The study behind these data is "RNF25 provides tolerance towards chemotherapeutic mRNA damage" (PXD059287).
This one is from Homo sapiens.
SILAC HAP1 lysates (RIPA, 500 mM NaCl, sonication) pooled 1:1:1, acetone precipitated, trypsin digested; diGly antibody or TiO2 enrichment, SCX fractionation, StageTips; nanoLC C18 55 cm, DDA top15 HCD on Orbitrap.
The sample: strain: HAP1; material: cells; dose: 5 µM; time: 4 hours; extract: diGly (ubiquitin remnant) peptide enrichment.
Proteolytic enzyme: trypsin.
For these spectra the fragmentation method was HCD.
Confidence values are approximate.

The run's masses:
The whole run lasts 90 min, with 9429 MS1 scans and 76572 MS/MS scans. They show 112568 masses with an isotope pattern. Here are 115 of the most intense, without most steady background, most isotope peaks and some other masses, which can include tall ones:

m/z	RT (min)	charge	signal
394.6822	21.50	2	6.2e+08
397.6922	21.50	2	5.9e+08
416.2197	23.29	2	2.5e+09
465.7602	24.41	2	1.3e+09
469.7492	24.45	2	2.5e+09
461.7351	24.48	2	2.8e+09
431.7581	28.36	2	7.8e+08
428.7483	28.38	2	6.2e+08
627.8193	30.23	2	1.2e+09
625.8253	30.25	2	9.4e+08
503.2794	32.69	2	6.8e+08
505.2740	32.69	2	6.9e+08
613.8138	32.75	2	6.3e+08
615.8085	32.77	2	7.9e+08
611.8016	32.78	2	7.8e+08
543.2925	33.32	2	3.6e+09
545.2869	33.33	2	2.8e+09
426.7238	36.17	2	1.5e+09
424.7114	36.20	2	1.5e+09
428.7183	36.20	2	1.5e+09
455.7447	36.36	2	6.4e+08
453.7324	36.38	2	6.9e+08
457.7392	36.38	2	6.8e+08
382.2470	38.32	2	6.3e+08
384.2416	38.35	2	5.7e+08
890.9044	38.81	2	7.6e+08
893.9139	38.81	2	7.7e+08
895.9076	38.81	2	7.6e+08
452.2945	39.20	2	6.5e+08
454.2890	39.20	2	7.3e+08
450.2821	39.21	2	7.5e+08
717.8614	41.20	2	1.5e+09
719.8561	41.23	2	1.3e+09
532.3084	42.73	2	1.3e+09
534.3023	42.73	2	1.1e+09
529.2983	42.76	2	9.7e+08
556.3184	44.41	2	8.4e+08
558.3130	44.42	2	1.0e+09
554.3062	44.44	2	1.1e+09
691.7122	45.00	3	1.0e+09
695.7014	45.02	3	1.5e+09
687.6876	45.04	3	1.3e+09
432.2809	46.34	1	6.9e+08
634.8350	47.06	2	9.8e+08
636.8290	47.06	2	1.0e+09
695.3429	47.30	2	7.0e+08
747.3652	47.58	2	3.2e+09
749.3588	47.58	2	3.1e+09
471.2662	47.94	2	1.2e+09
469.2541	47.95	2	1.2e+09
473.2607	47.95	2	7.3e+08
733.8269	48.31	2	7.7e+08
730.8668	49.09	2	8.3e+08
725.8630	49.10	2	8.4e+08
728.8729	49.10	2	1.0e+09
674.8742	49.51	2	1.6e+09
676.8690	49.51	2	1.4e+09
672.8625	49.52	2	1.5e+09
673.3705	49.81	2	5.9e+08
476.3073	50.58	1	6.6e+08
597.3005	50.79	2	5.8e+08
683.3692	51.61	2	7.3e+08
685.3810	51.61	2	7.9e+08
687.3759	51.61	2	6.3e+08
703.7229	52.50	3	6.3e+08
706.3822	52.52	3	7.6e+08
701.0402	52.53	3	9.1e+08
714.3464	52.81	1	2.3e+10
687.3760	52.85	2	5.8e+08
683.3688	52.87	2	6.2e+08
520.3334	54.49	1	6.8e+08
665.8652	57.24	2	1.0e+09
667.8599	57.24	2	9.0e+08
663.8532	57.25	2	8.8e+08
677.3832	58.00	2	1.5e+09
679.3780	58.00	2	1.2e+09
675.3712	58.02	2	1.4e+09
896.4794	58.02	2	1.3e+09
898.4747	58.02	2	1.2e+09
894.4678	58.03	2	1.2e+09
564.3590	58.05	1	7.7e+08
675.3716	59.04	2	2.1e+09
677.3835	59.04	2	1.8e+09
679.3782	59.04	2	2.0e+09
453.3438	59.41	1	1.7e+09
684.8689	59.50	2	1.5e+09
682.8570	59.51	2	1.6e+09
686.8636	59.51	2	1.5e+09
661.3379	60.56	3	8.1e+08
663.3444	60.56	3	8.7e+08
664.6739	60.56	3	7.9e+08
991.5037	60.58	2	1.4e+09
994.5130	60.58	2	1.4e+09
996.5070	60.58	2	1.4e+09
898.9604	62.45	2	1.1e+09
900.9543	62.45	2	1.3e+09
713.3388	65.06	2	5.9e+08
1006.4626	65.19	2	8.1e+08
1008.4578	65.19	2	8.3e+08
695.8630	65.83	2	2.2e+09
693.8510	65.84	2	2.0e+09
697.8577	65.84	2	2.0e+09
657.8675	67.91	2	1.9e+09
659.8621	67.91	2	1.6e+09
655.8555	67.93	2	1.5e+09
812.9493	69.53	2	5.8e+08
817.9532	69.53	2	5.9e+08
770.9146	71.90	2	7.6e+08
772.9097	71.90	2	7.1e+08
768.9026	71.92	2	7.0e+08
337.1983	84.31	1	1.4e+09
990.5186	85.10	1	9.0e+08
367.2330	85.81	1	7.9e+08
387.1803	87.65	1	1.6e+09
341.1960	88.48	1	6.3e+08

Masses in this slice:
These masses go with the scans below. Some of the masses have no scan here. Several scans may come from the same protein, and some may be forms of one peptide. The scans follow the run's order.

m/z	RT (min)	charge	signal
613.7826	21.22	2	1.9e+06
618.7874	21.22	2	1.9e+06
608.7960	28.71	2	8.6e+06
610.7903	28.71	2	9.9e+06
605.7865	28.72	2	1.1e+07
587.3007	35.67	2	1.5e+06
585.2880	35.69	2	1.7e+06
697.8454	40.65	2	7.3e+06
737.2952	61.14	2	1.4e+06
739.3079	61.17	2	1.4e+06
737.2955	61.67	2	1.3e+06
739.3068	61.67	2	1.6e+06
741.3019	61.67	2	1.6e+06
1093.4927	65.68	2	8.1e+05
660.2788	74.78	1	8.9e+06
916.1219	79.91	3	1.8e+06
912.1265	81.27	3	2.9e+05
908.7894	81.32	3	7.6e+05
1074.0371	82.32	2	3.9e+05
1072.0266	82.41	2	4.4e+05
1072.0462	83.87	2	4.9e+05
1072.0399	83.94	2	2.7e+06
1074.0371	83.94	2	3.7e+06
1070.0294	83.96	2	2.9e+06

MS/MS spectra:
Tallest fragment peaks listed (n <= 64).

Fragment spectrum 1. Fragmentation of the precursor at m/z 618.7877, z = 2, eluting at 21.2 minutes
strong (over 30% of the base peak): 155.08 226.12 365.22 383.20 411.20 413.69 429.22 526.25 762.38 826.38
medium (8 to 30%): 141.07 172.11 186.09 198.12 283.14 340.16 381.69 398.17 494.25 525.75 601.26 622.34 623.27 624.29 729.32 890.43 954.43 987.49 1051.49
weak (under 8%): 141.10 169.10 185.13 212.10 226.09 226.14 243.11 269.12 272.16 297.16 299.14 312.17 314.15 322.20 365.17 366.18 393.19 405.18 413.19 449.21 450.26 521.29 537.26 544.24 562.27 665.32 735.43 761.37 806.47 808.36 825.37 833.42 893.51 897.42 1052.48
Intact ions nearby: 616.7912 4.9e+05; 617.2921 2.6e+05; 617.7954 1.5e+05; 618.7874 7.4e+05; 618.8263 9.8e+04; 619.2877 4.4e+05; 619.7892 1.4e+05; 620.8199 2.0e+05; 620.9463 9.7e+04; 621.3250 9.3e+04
Top hit: GGAPGAPQGDPM[Oxidation]R[Label:13C(6)15N(4)] 0.99
Protein: E3 ubiquitin-protein ligase RNF26 (RNF26, Q9BY78)
Peaks accounted for: internal AP-CO (141.10), internal PG (155.08), internal AP (169.10), y1 (185.13), b3 (186.09), internal PQ-CO (198.12), internal PQ (226.12), b4 (283.14), internal APQ (297.16), a5 (312.17), b5 (340.16), y6^2 (365.17), y3-CH4SO (365.22), y7-CH4SO^2 (381.69), a6 (383.20), b6-H2O (393.19), internal PQGD (398.17), y7-NH3^2 (405.18), b6 (411.20), y7^2 (413.69), y3 (429.22), y8^2 (449.21), y10-CH4SO^2 (494.25), y10^2 (526.25), y4 (544.24), y5 (601.26), y6-CH4SO (665.32), y6 (729.32), y7-CH4SO (762.38), b10 (808.36), y7 (826.38), y9 (954.43), y10-CH4SO (987.49), y10 (1051.49)

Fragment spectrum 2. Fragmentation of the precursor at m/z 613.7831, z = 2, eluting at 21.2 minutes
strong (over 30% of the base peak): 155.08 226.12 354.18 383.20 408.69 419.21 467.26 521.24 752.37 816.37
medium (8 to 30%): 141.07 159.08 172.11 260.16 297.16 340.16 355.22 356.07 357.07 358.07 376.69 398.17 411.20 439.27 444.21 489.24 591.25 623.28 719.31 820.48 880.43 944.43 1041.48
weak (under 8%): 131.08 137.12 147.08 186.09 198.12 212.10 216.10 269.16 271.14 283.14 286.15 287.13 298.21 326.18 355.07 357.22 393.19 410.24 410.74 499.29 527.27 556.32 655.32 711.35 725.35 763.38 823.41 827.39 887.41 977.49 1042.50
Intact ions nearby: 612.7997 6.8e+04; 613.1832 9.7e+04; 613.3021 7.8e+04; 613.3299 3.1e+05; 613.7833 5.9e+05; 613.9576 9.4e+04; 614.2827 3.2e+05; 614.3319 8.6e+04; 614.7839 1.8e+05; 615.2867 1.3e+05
Relative to scan 1, this peptide measures about 10.01 Da lighter. The peaks in common include scan 1's b3, b4, b5 and b6. Moved by the same mass, divided by the ion's charge: scan 1's y3 to 419.21, y5 to 591.25, y6 to 719.31, y7 to 816.37, y7^2 to 408.69.
Top hit: GGAPGAPQGDPM[Oxidation]R 0.99
Protein: E3 ubiquitin-protein ligase RNF26 (RNF26, Q9BY78)
Peaks accounted for: b3 (186.09), internal GAP (226.12), b4 (283.14), internal APQ (297.16), b5 (340.16), internal GAPQ (354.18), y7-CH4SO^2 (376.69), a6 (383.20), b6-H2O (393.19), internal PQGD (398.17), y7^2 (408.69), b6 (411.20), y3 (419.21), y8^2 (444.21), y10-CH4SO^2 (489.24), y10^2 (521.24), y5 (591.25), y6-CH4SO (655.32), y6 (719.31), y7-CH4SO (752.37), y7 (816.37), y8-CH4SO (823.41), y9-CH4SO (880.43), y8 (887.41), y9 (944.43), y10-CH4SO (977.49), y10 (1041.48)

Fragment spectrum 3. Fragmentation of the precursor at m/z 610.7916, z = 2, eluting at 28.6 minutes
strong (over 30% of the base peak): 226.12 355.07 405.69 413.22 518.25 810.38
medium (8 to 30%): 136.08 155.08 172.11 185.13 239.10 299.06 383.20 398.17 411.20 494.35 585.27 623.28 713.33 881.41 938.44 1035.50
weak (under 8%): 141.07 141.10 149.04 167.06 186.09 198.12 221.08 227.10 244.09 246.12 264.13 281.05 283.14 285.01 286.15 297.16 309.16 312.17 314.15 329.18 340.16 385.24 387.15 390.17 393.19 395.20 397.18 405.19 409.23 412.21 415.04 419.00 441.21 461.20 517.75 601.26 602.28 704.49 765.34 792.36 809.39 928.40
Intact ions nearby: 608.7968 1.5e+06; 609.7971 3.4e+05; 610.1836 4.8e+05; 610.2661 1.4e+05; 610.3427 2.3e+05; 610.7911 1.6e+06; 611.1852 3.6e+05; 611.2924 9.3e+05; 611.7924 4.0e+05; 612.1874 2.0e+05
Against scan 1, this peptide measures about 15.99 Da lighter. Shared peaks include that scan's b3, b4, b5, b6 and y1. Moved by the same mass, divided by the ion's charge: that scan's y3 to 413.22, y5 to 585.27, y6 to 713.33, y7 to 810.38, y7^2 to 405.69.
Top hit: GGAPGAPQGDPMR[Label:13C(6)15N(4)] 0.99
Protein: E3 ubiquitin-protein ligase RNF26 (RNF26, Q9BY78)
Peaks accounted for: internal PG (155.08), y1 (185.13), b3 (186.09), internal PQ-CO (198.12), internal PQ (226.12), b4 (283.14), internal APQ (297.16), a5 (312.17), b5 (340.16), a6 (383.20), b6-H2O (393.19), y7-NH3^2 (397.18), internal PQGD (398.17), y7^2 (405.69), b6 (411.20), y3 (413.22), y8^2 (441.21), y10^2 (518.25), y5 (585.27), parent-NH3^2 (602.28), y6 (713.33), y7 (810.38), y8 (881.41), y9 (938.44), y10 (1035.50)

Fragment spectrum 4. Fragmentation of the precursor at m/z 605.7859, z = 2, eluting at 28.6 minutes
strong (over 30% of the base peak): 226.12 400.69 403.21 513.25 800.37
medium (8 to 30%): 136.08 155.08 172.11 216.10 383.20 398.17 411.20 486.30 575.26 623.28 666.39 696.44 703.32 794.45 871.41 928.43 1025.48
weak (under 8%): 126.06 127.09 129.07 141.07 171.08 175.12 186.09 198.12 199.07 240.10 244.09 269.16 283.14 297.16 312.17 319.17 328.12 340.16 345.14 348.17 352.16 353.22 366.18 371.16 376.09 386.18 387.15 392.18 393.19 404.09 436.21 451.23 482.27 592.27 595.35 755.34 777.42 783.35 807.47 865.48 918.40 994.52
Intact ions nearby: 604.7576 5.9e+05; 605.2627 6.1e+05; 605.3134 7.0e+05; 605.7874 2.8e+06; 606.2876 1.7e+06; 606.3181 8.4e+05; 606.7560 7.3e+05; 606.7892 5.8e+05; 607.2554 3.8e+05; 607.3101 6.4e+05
Compared with scan 3, the neutral mass is about 10.01 Da lighter. The peaks in common include that scan's b3, b4, b5 and b6. Shifted by that mass: that scan's y1 to 175.12, y3 to 403.21, y5 to 575.26, y6 to 703.32, y7 to 800.37.
Top hit: GGAPGAPQGDPMR 0.99
Protein: E3 ubiquitin-protein ligase RNF26 (RNF26, Q9BY78)
Peaks accounted for: internal PG-CO (127.09), internal GA (129.07), internal PG (155.08), y1 (175.12), b3 (186.09), internal PQ-CO (198.12), internal PQ (226.12), b4 (283.14), internal APQ (297.16), a5 (312.17), b5 (340.16), y6^2 (352.16), a6 (383.20), y3-NH3 (386.18), y7-NH3^2 (392.18), b6-H2O (393.19), internal PQGD (398.17), y7^2 (400.69), y3 (403.21), b6 (411.20), y8^2 (436.21), internal PGAPQ (451.23), y10^2 (513.25), y5 (575.26), y6 (703.32), y7-NH3 (783.35), y7 (800.37), y8 (871.41), y9 (928.43), y10 (1025.48)

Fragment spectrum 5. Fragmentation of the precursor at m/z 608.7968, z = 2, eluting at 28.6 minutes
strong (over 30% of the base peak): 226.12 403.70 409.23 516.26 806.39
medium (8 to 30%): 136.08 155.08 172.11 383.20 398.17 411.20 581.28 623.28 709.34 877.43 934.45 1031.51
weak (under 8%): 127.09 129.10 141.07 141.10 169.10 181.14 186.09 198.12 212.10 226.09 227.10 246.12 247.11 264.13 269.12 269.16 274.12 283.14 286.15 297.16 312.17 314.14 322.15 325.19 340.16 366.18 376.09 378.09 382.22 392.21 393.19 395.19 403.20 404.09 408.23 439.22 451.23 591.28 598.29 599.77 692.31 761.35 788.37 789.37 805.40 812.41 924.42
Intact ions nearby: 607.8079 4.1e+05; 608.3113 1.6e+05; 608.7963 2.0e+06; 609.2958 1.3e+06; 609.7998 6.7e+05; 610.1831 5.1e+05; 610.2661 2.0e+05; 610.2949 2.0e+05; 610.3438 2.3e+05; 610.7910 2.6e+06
Relative to scan 4, this peptide measures about 6.02 Da heavier. The peaks in common include scan 4's b3, b4, b5 and b6. Moved by the same mass: that scan's y1 to 181.14, y3 to 409.23, y5 to 581.28, y6 to 709.34, y7 to 806.39.
Top hit: GGAPGAPQGDPMR[Label:13C(6)] 0.99
Protein: E3 ubiquitin-protein ligase RNF26 (RNF26, Q9BY78)
Peaks accounted for: internal PG-CO (127.09), internal AP-CO (141.10), internal PG (155.08), internal AP (169.10), y1 (181.14), b3 (186.09), internal PQ-CO (198.12), internal PQ (226.12), b4 (283.14), internal APQ (297.16), a5 (312.17), b5-H2O (322.15), b5 (340.16), a6 (383.20), y3-NH3 (392.21), b6-H2O (393.19), y7-NH3^2 (395.19), internal PQGD (398.17), y7^2 (403.70), y3 (409.23), b6 (411.20), y8^2 (439.22), internal PGAPQ (451.23), y10^2 (516.26), y5 (581.28), y6-NH3 (692.31), y6 (709.34), y7-NH3 (789.37), y7 (806.39), y8 (877.43), y9 (934.45), y10 (1031.51)

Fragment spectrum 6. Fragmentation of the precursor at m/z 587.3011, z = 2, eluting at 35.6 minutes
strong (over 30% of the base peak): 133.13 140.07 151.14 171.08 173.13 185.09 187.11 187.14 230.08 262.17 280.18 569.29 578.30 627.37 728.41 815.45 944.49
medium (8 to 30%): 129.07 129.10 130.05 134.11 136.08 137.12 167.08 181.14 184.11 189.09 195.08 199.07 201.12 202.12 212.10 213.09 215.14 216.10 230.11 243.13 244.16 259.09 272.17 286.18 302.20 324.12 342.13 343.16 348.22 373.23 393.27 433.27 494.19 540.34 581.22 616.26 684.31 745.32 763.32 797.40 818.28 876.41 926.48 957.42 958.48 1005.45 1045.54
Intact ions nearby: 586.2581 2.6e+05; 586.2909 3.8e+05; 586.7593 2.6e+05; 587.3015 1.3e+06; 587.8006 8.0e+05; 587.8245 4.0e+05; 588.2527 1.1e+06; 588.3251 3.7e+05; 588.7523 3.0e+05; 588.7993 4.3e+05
Top hit: QTESTSFLEK[Label:2H(4)] 0.99
Protein: Proteasome subunit alpha type-6 (PSMA6, P60900)
Peaks accounted for: y1-H2O (133.13), y1-NH3 (134.11), y1 (151.14), internal ST-H2O (171.08), internal ST (189.09), a2 (202.12), b2-H2O (212.10), b2-NH3 (213.09), internal LE-CO (215.14), b2 (230.11), internal LE (243.13), y2-H2O (262.17), y2 (280.18), b3-NH3 (342.13), y3 (393.27), y4 (540.34), parent-H2O^2 (578.30), b6-H2O (616.26), y5 (627.37), y6 (728.41), b7-H2O (763.32), y7 (815.45), b8-H2O (876.41), y8-H2O (926.48), y8 (944.49), b9-H2O (1005.45), y9 (1045.54)

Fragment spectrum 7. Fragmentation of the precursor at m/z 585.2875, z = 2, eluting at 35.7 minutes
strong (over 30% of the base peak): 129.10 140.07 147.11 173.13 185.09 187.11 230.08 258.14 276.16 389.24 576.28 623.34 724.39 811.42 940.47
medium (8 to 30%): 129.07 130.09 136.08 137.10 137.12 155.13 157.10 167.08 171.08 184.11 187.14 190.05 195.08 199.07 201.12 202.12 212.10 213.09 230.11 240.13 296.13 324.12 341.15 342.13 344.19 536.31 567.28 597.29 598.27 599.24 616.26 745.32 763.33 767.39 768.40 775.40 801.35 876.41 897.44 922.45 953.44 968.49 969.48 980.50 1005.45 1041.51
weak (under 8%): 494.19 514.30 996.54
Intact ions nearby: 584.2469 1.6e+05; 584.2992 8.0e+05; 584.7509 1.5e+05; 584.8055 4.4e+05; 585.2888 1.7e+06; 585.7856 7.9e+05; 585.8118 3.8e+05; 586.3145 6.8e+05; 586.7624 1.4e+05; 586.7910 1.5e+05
Relative to scan 6, this peptide measures about 4.03 Da lighter. Shared peaks include scan 6's b2. Shifted by that mass: that scan's y1 to 147.11, y2 to 276.16, y3 to 389.24, y4 to 536.31, y5 to 623.34.
Top hit: QTESTSFLEK 0.99
Protein: Proteasome subunit alpha type-6 (PSMA6, P60900)
Peaks accounted for: y1-H2O (129.10), y1-NH3 (130.09), y1 (147.11), a2 (202.12), b2-H2O (212.10), b2-NH3 (213.09), b2 (230.11), y2-H2O (258.14), y2 (276.16), b3-H2O (341.15), b3-NH3 (342.13), y3 (389.24), y4 (536.31), parent-H2O^2 (576.28), b6-H2O (616.26), y5 (623.34), y6 (724.39), b7-H2O (763.33), y7 (811.42), b8-H2O (876.41), y8-H2O (922.45), y8 (940.47), b9-H2O (1005.45), y9 (1041.51)

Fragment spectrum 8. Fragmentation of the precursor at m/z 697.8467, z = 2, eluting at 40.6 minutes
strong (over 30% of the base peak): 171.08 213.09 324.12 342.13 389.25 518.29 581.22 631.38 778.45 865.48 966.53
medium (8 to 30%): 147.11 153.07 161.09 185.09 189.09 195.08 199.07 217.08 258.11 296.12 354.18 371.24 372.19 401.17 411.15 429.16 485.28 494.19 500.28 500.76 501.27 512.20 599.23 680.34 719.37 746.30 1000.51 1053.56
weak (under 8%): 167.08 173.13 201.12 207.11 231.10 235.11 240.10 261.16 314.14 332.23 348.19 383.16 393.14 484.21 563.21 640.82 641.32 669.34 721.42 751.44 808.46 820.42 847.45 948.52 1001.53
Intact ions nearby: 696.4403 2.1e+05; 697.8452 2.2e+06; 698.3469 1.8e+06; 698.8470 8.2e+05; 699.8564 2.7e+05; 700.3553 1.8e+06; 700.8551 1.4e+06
Top hit: [Gln->pyro-Glu]-QTESTSFLEK[GG]K 0.70; or [Gln->pyro-Glu]-QTESTSFLEKK[GG] 0.30
Too few site-determining ions to place the modification firmly.
Protein: Proteasome subunit alpha type-6 (PSMA6, P60900)
Peaks accounted for (top candidate): y1 (147.11), internal ST-CO (161.09), internal ST-H2O (171.08), a2 (185.09), internal ST (189.09), b2-H2O (195.08), internal ES-H2O (199.07), internal SF-CO (207.11), b2 (213.09), internal ES (217.08), internal TE (231.10), internal SF (235.11), internal FL (261.16), a3 (314.14), b3-H2O (324.12), b3 (342.13), internal SFL (348.19), internal EK[GG]-H2O (354.18), y2-H2O (371.24), internal EK[GG] (372.19), y2 (389.25), a4 (401.17), b4-H2O (411.15), b4 (429.16), internal LEK[GG] (485.28), y3-H2O (500.28), b5-H2O (512.20), y3 (518.29), b6-H2O (599.23), y4 (631.38), b7-H2O (746.30), y5 (778.45), y6 (865.48), y7-H2O (948.52), y7 (966.53), y8 (1053.56)

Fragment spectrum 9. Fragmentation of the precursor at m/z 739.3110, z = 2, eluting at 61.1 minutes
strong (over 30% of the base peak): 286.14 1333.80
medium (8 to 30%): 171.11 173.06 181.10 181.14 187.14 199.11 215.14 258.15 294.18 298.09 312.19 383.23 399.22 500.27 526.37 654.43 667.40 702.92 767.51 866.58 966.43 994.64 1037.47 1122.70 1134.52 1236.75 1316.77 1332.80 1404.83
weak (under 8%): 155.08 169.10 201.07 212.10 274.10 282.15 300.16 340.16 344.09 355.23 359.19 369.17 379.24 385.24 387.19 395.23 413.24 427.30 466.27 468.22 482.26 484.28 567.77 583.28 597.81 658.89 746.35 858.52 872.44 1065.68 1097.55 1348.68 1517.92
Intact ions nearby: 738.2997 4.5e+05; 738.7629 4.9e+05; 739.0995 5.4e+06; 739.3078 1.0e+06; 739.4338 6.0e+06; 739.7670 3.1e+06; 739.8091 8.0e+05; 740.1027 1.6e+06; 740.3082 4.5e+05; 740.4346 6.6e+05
Top hit: C[+125.0477]DPAGYYC[+125.0477]GFK[+4.0251] 0.85; or something unlisted 0.15
Protein: Proteasome subunit alpha type-6 (PSMA6, P60900)
Peaks accounted for: a1 (201.07), b2 (344.09), y9^2 (567.77), y4 (583.28), y5 (746.35), y7 (966.43), y8 (1037.47), y9 (1134.52)

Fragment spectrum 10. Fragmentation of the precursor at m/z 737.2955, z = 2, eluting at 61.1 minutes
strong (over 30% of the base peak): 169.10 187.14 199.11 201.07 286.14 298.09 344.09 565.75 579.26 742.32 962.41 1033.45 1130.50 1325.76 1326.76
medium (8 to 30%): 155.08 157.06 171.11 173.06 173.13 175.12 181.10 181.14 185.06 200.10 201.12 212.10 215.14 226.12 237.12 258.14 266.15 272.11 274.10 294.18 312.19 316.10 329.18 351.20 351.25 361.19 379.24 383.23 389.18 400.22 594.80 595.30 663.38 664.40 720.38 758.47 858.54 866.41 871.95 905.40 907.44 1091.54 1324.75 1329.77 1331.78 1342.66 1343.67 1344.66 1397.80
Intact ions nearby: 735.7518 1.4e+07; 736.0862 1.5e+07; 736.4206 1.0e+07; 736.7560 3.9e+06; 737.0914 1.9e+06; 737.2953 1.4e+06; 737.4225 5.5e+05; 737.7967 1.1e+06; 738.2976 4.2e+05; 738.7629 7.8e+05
Compared with scan 9, this peptide measures about 4.03 Da lighter. Recurring here: that scan's b2. Moved by the same mass: that scan's y4 to 579.26, y5 to 742.32, y7 to 962.41, y8 to 1033.45, y9 to 1130.50.
Top hit: C[+125.0477]DPAGYYC[+125.0477]GFK 0.90
Protein: Proteasome subunit alpha type-6 (PSMA6, P60900)
Peaks accounted for: a1 (201.07), internal PAG (226.12), y2 (294.18), a2 (316.10), b2 (344.09), y3 (351.20), internal PAGY (389.18), y9^2 (565.75), y4 (579.26), y5 (742.32), y6 (905.40), y7 (962.41), y8 (1033.45), y9 (1130.50)

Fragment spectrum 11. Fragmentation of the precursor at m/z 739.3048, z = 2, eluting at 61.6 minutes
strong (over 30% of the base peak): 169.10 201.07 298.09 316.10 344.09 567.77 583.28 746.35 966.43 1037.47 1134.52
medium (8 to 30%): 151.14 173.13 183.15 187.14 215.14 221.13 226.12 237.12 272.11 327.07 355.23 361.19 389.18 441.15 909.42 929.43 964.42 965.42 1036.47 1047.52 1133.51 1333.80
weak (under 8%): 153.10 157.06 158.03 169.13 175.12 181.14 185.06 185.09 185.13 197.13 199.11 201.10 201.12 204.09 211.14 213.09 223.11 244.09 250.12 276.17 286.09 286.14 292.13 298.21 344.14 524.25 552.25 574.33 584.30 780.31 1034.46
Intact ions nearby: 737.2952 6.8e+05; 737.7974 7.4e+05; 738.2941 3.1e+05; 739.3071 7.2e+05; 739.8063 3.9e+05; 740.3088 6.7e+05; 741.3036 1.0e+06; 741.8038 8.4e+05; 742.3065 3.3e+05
The same precursor as scan 9. Recurring here: that scan's b2, y4, y5, y7, y8, y9 and y9^2.
Top hit: C[+125.0477]DPAGYYC[+125.0477]GFK[+4.0251] 0.90
Protein: Proteasome subunit alpha type-6 (PSMA6, P60900)
Peaks accounted for: y1 (151.14), internal PA (169.10), internal DP-CO (185.09), a1 (201.07), internal DP (213.09), internal PAG (226.12), internal C[+125.0477]G (286.09), internal AGY (292.13), y2 (298.21), a2 (316.10), b2 (344.09), y3 (355.23), internal PAGY (389.18), b3 (441.15), internal PAGYY (552.25), y9^2 (567.77), y4 (583.28), y5 (746.35), internal PAGYYC[+125.0477] (780.31), y6 (909.42), y7 (966.43), y8 (1037.47), y9 (1134.52)

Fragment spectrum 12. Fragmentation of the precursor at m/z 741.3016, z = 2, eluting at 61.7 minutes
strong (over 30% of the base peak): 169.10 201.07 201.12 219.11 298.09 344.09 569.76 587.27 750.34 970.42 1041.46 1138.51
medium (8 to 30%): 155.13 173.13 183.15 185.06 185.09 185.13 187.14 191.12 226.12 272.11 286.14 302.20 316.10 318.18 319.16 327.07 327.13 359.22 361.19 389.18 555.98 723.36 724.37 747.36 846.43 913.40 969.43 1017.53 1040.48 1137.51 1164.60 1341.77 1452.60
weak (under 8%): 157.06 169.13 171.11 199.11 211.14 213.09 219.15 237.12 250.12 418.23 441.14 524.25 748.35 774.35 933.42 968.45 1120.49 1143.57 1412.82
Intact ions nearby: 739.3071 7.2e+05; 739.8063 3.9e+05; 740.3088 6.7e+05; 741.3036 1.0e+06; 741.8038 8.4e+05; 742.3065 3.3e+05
Against scan 10, this peptide measures about 8.01 Da heavier. Shared peaks include that scan's b2. Moved by the same mass: that scan's y2 to 302.20, y3 to 359.22, y4 to 587.27, y5 to 750.34, y6 to 913.40.
Top hit: C[+125.0477]DPAGYYC[+125.0477]GFK[+8.0142] 0.90
Protein: Proteasome subunit alpha type-6 (PSMA6, P60900)
Peaks accounted for: y1 (155.13), internal PA (169.10), internal DP-CO (185.09), a1 (201.07), internal DP (213.09), internal PAG (226.12), y2 (302.20), a2 (316.10), internal YY (327.13), b2 (344.09), y3 (359.22), internal PAGY (389.18), b3 (441.14), y9^2 (569.76), y4 (587.27), y5 (750.34), y6 (913.40), y7 (970.42), y8 (1041.46), y9 (1138.51)

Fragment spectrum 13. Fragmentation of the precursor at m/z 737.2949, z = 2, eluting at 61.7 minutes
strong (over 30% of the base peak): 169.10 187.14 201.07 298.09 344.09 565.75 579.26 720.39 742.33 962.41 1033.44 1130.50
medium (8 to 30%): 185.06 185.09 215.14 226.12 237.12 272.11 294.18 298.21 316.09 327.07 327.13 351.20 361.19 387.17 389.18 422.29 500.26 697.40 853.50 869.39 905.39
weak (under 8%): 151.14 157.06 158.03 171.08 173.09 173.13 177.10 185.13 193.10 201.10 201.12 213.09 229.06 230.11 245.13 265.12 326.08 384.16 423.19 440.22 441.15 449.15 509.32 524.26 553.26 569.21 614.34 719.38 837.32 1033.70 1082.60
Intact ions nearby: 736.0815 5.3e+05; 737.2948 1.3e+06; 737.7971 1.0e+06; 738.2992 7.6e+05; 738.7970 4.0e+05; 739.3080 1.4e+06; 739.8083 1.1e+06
The same precursor as scan 10. Shared peaks include that scan's y3, y4, y5, y6, y7, y8, y9 and y9^2.
Top hit: C[+125.0477]DPAGYYC[+125.0477]GFK 0.90
Protein: Proteasome subunit alpha type-6 (PSMA6, P60900)
Peaks accounted for: internal PA (169.10), internal DP-CO (185.09), a1 (201.07), internal DP (213.09), internal PAG (226.12), y2 (294.18), a2 (316.09), b2-H2O (326.08), b2 (344.09), y3 (351.20), internal GYY (384.16), internal PAGY (389.18), b3 (441.15), internal YC[+125.0477]G (449.15), y9^2 (565.75), b5 (569.21), y4 (579.26), y5 (742.33), y6 (905.39), y7 (962.41), y8 (1033.44), y9 (1130.50)

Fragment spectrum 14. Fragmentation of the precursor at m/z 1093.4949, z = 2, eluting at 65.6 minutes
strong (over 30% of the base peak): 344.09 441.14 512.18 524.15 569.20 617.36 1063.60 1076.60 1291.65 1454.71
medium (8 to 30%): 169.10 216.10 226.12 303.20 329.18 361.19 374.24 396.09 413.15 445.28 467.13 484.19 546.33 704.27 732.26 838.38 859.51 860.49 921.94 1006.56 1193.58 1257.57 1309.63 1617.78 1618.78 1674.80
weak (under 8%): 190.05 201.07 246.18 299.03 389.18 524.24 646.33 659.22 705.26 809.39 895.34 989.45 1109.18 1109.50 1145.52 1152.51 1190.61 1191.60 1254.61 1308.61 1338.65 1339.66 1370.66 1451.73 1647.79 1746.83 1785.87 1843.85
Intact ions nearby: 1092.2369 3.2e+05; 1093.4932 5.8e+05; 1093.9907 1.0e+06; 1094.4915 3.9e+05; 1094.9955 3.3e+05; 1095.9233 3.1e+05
Relative to scan 10, this peptide measures about 712.40 Da heavier. Recurring here: that scan's b2. Shifted by that mass: scan 10's y2 to 1006.56 (y9 here), y3 to 1063.60 (y10 here), y4 to 1291.65 (y11 here), y5 to 1454.71 (y12 here), y6 to 1617.78 (y13 here).
Top hit: C[+125.0477]DPAGYYC[+125.0477]GFK[+114.0429]ATAAGVK 0.90
Protein: Proteasome subunit alpha type-6 (PSMA6, P60900)
Peaks accounted for: internal PA (169.10), a1 (201.07), internal PAG (226.12), y2 (246.18), y3 (303.20), b2 (344.09), y4 (374.24), internal PAGY (389.18), a3 (413.15), b3 (441.14), y5 (445.28), a4 (484.19), b4 (512.18), y6 (546.33), b5 (569.20), y7 (617.36), y11^2 (646.33), a6 (704.27), b6 (732.26), y13^2 (809.39), y8 (859.51), b7 (895.34), y16^2 (921.94), y9 (1006.56), y10 (1063.60), y11 (1291.65), y12 (1454.71), y13 (1617.78), y13 iso1 (1618.78), y14 (1674.80)

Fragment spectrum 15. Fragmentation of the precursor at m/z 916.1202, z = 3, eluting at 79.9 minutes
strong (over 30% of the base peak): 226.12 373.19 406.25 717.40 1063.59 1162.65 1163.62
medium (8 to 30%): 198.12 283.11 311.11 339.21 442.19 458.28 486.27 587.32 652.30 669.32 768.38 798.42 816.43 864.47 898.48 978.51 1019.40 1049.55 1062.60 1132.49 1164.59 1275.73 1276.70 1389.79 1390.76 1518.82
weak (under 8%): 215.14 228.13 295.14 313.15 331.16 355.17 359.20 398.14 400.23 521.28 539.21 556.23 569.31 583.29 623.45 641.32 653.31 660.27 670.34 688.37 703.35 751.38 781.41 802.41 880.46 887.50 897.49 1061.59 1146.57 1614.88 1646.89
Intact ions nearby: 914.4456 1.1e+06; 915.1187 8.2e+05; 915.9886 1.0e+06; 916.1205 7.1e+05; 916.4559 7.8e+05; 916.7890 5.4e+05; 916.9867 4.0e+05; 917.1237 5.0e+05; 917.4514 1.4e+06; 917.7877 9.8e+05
Top hit: M[Oxidation]YSYVTEELPQLINANFPVDPQR[Label:13C(6)] 0.99
Protein: S-formylglutathione hydrolase (ESD, P10768)
Peaks accounted for: a2 (283.11), b2 (311.11), y6^2 (359.20), b3 (398.14), y3 (406.25), y4 (521.28), b5 (660.27), y6 (717.40), y7 (864.47), y8 (978.51), b8 (1019.40), y9 (1049.55), b9 (1132.49), y10-NH3 (1146.57), y14 (1614.88)

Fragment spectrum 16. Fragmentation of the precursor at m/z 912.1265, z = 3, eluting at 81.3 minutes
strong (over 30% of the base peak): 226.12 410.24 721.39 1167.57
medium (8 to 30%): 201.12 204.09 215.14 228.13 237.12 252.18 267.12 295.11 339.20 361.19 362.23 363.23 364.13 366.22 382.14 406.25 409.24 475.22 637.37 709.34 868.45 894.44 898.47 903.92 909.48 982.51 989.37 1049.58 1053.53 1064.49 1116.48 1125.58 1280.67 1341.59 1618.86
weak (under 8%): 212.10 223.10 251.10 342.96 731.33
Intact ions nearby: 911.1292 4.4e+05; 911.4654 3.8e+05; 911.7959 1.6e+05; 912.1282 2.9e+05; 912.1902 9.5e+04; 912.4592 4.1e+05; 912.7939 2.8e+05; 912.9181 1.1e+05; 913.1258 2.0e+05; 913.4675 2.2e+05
Top hit: MYSYVTEELPQLINANFPVDPQR[Label:13C(6)15N(4)] 0.90
Protein: S-formylglutathione hydrolase (ESD, P10768)
Peaks accounted for: internal VT (201.12), internal PQ (226.12), internal IN (228.13), internal YS (251.10), a2 (267.12), b2 (295.11), internal LPQ (339.20), y6^2 (361.19), b3-H2O (364.13), b3 (382.14), y3 (410.24), y6 (721.39), y7 (868.45), y8 (982.51), y9 (1053.53), b9 (1116.48), y10 (1167.57), y11 (1280.67), b11 (1341.59), y14 (1618.86)

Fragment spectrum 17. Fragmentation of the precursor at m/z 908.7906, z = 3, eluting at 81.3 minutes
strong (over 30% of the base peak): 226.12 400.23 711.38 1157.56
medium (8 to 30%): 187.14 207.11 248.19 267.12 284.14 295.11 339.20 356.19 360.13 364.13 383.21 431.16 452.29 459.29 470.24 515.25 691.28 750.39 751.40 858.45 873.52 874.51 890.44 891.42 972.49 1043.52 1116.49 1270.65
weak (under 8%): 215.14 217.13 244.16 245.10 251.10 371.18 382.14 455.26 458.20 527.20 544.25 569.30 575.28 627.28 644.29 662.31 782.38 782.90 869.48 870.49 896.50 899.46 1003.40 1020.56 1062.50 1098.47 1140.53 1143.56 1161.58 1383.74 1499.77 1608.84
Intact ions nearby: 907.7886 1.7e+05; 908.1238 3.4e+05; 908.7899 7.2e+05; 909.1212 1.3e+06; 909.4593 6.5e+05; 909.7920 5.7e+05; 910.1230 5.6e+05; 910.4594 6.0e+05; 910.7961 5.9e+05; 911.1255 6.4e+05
Relative to scan 16, this peptide measures about 10.01 Da lighter. Shared peaks include that scan's b2, b3 and b9. Shifted by that mass, divided by the ion's charge: scan 16's y3 to 400.23, y6 to 711.38, y6^2 to 356.19, y7 to 858.45, y8 to 972.49.
Top hit: MYSYVTEELPQLINANFPVDPQR 0.90
Protein: S-formylglutathione hydrolase (ESD, P10768)
Peaks accounted for: internal PQ (226.12), internal YS (251.10), a2 (267.12), b2 (295.11), internal LPQ (339.20), y6^2 (356.19), b3-H2O (364.13), b3 (382.14), y3-NH3 (383.21), y3 (400.23), internal LPQL (452.29), y4 (515.25), b4-H2O (527.20), b5 (644.29), y6 (711.38), y7 (858.45), y8 (972.49), b8 (1003.40), y9 (1043.52), b9-H2O (1098.47), b9 (1116.49), y10-NH3 (1140.53), y10 (1157.56), y11 (1270.65), y12 (1383.74), y14 (1608.84)

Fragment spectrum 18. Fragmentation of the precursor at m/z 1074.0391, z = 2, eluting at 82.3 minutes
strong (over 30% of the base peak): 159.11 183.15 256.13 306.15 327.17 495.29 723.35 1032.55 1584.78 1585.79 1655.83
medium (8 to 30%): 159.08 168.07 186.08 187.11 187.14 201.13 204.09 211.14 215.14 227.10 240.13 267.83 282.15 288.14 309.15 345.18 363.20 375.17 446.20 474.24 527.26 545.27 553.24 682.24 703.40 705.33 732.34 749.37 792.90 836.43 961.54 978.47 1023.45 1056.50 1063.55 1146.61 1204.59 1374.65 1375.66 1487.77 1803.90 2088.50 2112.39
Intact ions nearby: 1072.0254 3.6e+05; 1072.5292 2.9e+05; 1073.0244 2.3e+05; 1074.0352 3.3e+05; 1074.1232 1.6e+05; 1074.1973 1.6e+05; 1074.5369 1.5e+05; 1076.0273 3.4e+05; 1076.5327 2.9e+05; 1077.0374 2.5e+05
Top hit: SVSAFAPIC[+125.0477]NPVLC[+125.0477]PWGK[+8.0142] 0.90
Protein: S-formylglutathione hydrolase (ESD, P10768)
Peaks accounted for: internal SA (159.08), a2 (159.11), internal PI-CO (183.15), b2 (187.11), internal PI (211.14), b3-H2O (256.13), internal SAF-H2O (288.14), internal SAF (306.15), b4-H2O (327.17), b4 (345.18), b5-H2O (474.24), y4 (495.29), b6-H2O (545.27), internal PIC[+125.0477]N (553.24), y5 (723.35), internal PIC[+125.0477]NPV (749.37), y12^2 (792.90), y6 (836.43), y8 (1032.55), y9 (1146.61), y10 (1374.65), y12 (1584.78), y12 iso1 (1585.79), y13 (1655.83)

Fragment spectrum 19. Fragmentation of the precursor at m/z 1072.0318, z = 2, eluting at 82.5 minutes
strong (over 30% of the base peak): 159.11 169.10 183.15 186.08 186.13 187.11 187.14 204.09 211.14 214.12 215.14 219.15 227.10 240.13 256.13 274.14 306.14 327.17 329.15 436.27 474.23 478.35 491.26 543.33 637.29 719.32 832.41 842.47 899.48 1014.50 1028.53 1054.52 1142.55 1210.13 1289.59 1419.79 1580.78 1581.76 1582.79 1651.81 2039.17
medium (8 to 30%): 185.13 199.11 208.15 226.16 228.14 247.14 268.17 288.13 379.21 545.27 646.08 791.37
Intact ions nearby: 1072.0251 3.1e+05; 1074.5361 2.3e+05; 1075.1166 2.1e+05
Top hit: SVSAFAPIC[+125.0477]NPVLC[+125.0477]PW[+3.9949]GK 0.40; or something unlisted 0.60
Protein: S-formylglutathione hydrolase (ESD, P10768), if the peptide is right
Peaks accounted for: a2 (159.11), b2-H2O (169.10), y2-H2O (186.13), b2 (187.11), b3-H2O (256.13), b3 (274.14), b4-H2O (327.17), b5-H2O (474.23), y4 (491.26), b6-H2O (545.27), y5 (719.32), y6 (832.41), y8 (1028.53), y9 (1142.55), y12 (1580.78), y13 (1651.81)

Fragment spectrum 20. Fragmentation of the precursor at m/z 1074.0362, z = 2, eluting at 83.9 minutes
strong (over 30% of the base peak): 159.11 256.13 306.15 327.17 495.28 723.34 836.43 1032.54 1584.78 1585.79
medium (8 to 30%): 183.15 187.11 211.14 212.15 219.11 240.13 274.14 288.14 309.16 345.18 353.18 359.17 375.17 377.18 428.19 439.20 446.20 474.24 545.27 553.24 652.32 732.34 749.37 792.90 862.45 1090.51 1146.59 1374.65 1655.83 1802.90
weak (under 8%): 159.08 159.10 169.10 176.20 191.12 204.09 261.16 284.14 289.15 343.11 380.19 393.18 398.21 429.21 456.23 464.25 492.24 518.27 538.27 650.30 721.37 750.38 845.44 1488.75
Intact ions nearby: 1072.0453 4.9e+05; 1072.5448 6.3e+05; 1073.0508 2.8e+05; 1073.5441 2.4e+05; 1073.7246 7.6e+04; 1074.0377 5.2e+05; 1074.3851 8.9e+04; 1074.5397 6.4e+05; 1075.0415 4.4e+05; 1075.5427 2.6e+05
The same precursor as scan 18, but 2 min later. The peaks in common include that scan's y5, y6, y8, y9, y10, y12, y12^2 and y13.
Top hit: SVSAFAPIC[+125.0477]NPVLC[+125.0477]PWGK[+8.0142] 0.90
Protein: S-formylglutathione hydrolase (ESD, P10768)
Peaks accounted for: internal SA (159.08), a2 (159.11), b2-H2O (169.10), internal PI-CO (183.15), b2 (187.11), internal AF-CO (191.12), internal PI (211.14), y2 (212.15), internal AF (219.11), b3-H2O (256.13), b3 (274.14), internal PW (284.14), internal SAF-H2O (288.14), internal SAF (306.15), b4-H2O (327.17), internal C[+125.0477]N (343.11), b4 (345.18), internal SAFA (377.18), internal PIC[+125.0477] (439.20), a5 (464.25), b5-H2O (474.24), b5 (492.24), y4 (495.28), internal PVLC[+125.0477] (538.27), b6-H2O (545.27), internal PIC[+125.0477]N (553.24), internal PIC[+125.0477]NP (650.30), y5 (723.34), internal PIC[+125.0477]NPV (749.37), y12^2 (792.90), y6 (836.43), y8 (1032.54), y9 (1146.59), y10 (1374.65), y12 (1584.78), y12 iso1 (1585.79), y13 (1655.83), y14 (1802.90)

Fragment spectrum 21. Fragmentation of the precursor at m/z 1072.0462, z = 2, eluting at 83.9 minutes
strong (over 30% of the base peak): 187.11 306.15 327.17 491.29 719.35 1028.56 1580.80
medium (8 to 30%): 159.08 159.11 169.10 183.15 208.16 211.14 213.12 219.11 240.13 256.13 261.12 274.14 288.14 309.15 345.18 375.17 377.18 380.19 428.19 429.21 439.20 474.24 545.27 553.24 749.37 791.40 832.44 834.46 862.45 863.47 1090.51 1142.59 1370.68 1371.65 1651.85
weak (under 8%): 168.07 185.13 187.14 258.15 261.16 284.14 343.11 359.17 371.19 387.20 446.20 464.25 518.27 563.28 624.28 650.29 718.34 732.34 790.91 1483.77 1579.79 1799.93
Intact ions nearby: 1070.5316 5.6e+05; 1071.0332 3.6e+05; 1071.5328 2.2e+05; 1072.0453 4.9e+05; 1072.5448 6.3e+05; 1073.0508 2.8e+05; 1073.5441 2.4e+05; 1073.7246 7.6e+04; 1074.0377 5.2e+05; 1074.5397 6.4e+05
Against scan 20, the neutral mass is about 3.98 Da lighter. Shared peaks include that scan's b2, b3 and b4. Moved by the same mass: scan 20's y4 to 491.29, y5 to 719.35, y6 to 832.44, y8 to 1028.56, y9 to 1142.59.
Top hit: SVSAFAPIC[+125.0477]NPVLC[+125.0477]PWGK[+4.0251] 0.90
Protein: S-formylglutathione hydrolase (ESD, P10768)
Peaks accounted for: internal SA (159.08), a2 (159.11), b2-H2O (169.10), internal PI-CO (183.15), b2 (187.11), y2 (208.16), internal PI (211.14), internal AF (219.11), internal VSA-H2O (240.13), b3-H2O (256.13), internal VSA (258.15), b3 (274.14), internal PW (284.14), internal SAF-H2O (288.14), internal SAF (306.15), b4-H2O (327.17), internal C[+125.0477]N (343.11), b4 (345.18), internal SAFA (377.18), internal AFAP (387.20), internal PIC[+125.0477] (439.20), b5-H2O (474.24), y4 (491.29), b6-H2O (545.27), internal PIC[+125.0477]N (553.24), b6 (563.28), y5 (719.35), internal PIC[+125.0477]NPV (749.37), y12^2 (790.91), y6 (832.44), y8 (1028.56), y9 (1142.59), y12 (1580.80)

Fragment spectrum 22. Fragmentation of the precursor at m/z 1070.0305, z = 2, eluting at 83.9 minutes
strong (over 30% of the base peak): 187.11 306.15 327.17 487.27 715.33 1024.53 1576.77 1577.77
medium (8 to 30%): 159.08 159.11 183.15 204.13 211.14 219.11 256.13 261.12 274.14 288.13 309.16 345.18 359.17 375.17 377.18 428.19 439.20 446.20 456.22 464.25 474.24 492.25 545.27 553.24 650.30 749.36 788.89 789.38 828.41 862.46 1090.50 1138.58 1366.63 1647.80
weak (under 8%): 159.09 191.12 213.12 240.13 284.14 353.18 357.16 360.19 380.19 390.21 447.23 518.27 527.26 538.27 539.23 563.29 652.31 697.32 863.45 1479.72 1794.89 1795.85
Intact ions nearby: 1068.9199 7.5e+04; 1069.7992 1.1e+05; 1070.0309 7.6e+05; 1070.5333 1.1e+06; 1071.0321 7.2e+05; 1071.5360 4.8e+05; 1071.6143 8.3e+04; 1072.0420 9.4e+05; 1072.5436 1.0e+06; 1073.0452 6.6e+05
Compared with scan 21, this peptide measures about 4.03 Da lighter. Shared peaks include scan 21's b2, b3, b4 and b6. Moved by the same mass: that scan's y2 to 204.13, y4 to 487.27, y5 to 715.33, y6 to 828.41, y8 to 1024.53.
Top hit: SVSAFAPIC[+125.0477]NPVLC[+125.0477]PWGK 0.90
Protein: S-formylglutathione hydrolase (ESD, P10768)
Peaks accounted for: internal SA (159.08), W immonium (159.09), a2 (159.11), internal PI-CO (183.15), b2 (187.11), internal AF-CO (191.12), y2 (204.13), internal PI (211.14), internal AF (219.11), b3-H2O (256.13), b3 (274.14), internal PW (284.14), internal SAF-H2O (288.13), internal SAF (306.15), b4-H2O (327.17), b4 (345.18), internal SAFA (377.18), y3 (390.21), internal PIC[+125.0477] (439.20), b5-H2O (474.24), y4 (487.27), b5 (492.25), internal PVLC[+125.0477] (538.27), internal C[+125.0477]NPV (539.23), b6-H2O (545.27), internal PIC[+125.0477]N (553.24), b6 (563.29), internal PIC[+125.0477]NP (650.30), y5 (715.33), internal PIC[+125.0477]NPV (749.36), y12^2 (788.89), y12^2 iso1 (789.38), y6 (828.41), y8 (1024.53), y9 (1138.58), y10 (1366.63), y11 (1479.72), y12 (1576.77), y12 iso1 (1577.77), y13 (1647.80), y14 (1794.89)

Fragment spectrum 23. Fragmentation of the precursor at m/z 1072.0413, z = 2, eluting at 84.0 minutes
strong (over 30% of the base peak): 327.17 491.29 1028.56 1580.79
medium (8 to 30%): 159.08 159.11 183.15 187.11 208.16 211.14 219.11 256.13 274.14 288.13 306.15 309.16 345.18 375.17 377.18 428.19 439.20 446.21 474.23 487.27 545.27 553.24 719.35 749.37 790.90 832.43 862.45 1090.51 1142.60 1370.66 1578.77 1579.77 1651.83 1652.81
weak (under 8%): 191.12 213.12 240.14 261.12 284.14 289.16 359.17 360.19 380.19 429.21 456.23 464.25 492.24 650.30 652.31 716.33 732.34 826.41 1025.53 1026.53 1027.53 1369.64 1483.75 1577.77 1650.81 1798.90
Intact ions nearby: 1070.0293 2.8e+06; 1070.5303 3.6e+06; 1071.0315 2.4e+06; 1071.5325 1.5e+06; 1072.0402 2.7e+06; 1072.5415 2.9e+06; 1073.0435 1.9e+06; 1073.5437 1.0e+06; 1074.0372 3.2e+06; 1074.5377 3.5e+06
Same precursor as scan 21 and at about the same time. The peaks in common include scan 21's y2, y4, y5, y6, y8, y9, y12 and y12^2.
Top hit: SVSAFAPIC[+125.0477]NPVLC[+125.0477]PWGK[+4.0251] 0.90
Protein: S-formylglutathione hydrolase (ESD, P10768)
Peaks accounted for: internal SA (159.08), a2 (159.11), internal PI-CO (183.15), b2 (187.11), internal AF-CO (191.12), y2 (208.16), internal PI (211.14), internal AF (219.11), b3-H2O (256.13), b3 (274.14), internal PW (284.14), internal SAF-H2O (288.13), internal SAF (306.15), b4-H2O (327.17), b4 (345.18), internal SAFA (377.18), internal PIC[+125.0477] (439.20), b5-H2O (474.23), y4 (491.29), b5 (492.24), b6-H2O (545.27), internal PIC[+125.0477]N (553.24), y5 (719.35), internal PIC[+125.0477]NPV (749.37), y12^2 (790.90), y13^2 (826.41), y6 (832.43), y8 (1028.56), y9 (1142.60), y10 (1370.66), y11 (1483.75), y12 (1580.79), y13 (1651.83), y14 (1798.90)

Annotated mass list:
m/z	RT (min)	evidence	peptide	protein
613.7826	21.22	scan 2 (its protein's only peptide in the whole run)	GGAPGAPQGDPM[Oxidation]R	RNF26 (rests on one peptide)
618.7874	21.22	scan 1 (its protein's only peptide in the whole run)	GGAPGAPQGDPM[Oxidation]R[Label:13C(6)15N(4)]	RNF26 (rests on one peptide)
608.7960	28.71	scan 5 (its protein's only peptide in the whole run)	GGAPGAPQGDPMR[Label:13C(6)]	RNF26 (rests on one peptide)
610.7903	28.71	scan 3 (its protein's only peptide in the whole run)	GGAPGAPQGDPMR[Label:13C(6)15N(4)]	RNF26 (rests on one peptide)
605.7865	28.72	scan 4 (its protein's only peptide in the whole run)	GGAPGAPQGDPMR	RNF26 (rests on one peptide)
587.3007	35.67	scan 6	QTESTSFLEK[Label:2H(4)]	PSMA6
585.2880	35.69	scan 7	QTESTSFLEK	PSMA6
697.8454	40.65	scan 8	[Gln->pyro-Glu]-QTESTSFLEK[GG]K (site uncertain)	PSMA6
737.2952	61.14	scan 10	C[+125.0477]DPAGYYC[+125.0477]GFK	PSMA6
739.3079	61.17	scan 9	C[+125.0477]DPAGYYC[+125.0477]GFK[+4.0251]	PSMA6
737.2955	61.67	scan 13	C[+125.0477]DPAGYYC[+125.0477]GFK	PSMA6
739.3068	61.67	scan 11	C[+125.0477]DPAGYYC[+125.0477]GFK[+4.0251]	PSMA6
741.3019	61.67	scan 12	C[+125.0477]DPAGYYC[+125.0477]GFK[+8.0142]	PSMA6
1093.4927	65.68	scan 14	C[+125.0477]DPAGYYC[+125.0477]GFK[+114.0429]ATAAGVK	PSMA6
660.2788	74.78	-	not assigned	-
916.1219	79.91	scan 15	M[Oxidation]YSYVTEELPQLINANFPVDPQR[Label:13C(6)]	ESD
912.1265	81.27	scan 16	MYSYVTEELPQLINANFPVDPQR[Label:13C(6)15N(4)]	ESD
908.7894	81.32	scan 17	MYSYVTEELPQLINANFPVDPQR	ESD
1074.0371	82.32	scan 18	SVSAFAPIC[+125.0477]NPVLC[+125.0477]PWGK[+8.0142]	ESD
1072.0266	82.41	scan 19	SVSAFAPIC[+125.0477]NPVLC[+125.0477]PW[+3.9949]GK (only a guess)	ESD, if the peptide is right
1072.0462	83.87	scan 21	SVSAFAPIC[+125.0477]NPVLC[+125.0477]PWGK[+4.0251]	ESD
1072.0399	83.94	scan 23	SVSAFAPIC[+125.0477]NPVLC[+125.0477]PWGK[+4.0251]	ESD
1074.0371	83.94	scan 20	SVSAFAPIC[+125.0477]NPVLC[+125.0477]PWGK[+8.0142]	ESD
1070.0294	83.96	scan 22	SVSAFAPIC[+125.0477]NPVLC[+125.0477]PWGK	ESD

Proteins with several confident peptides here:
- Scans 6, 7, 8, 9, 10, 11, 12, 13 and 14: 4 peptides of Proteasome subunit alpha type-6 (PSMA6, P60900). These scans cover residues 154-182 of its 246 residues.
- Scans 15, 16, 17, 18, 20, 21, 22 and 23: 2 peptides of S-formylglutathione hydrolase (ESD, P10768). These scans cover residues 120-142 and 168-185 of its 282 residues. Scan 19 may belong here too.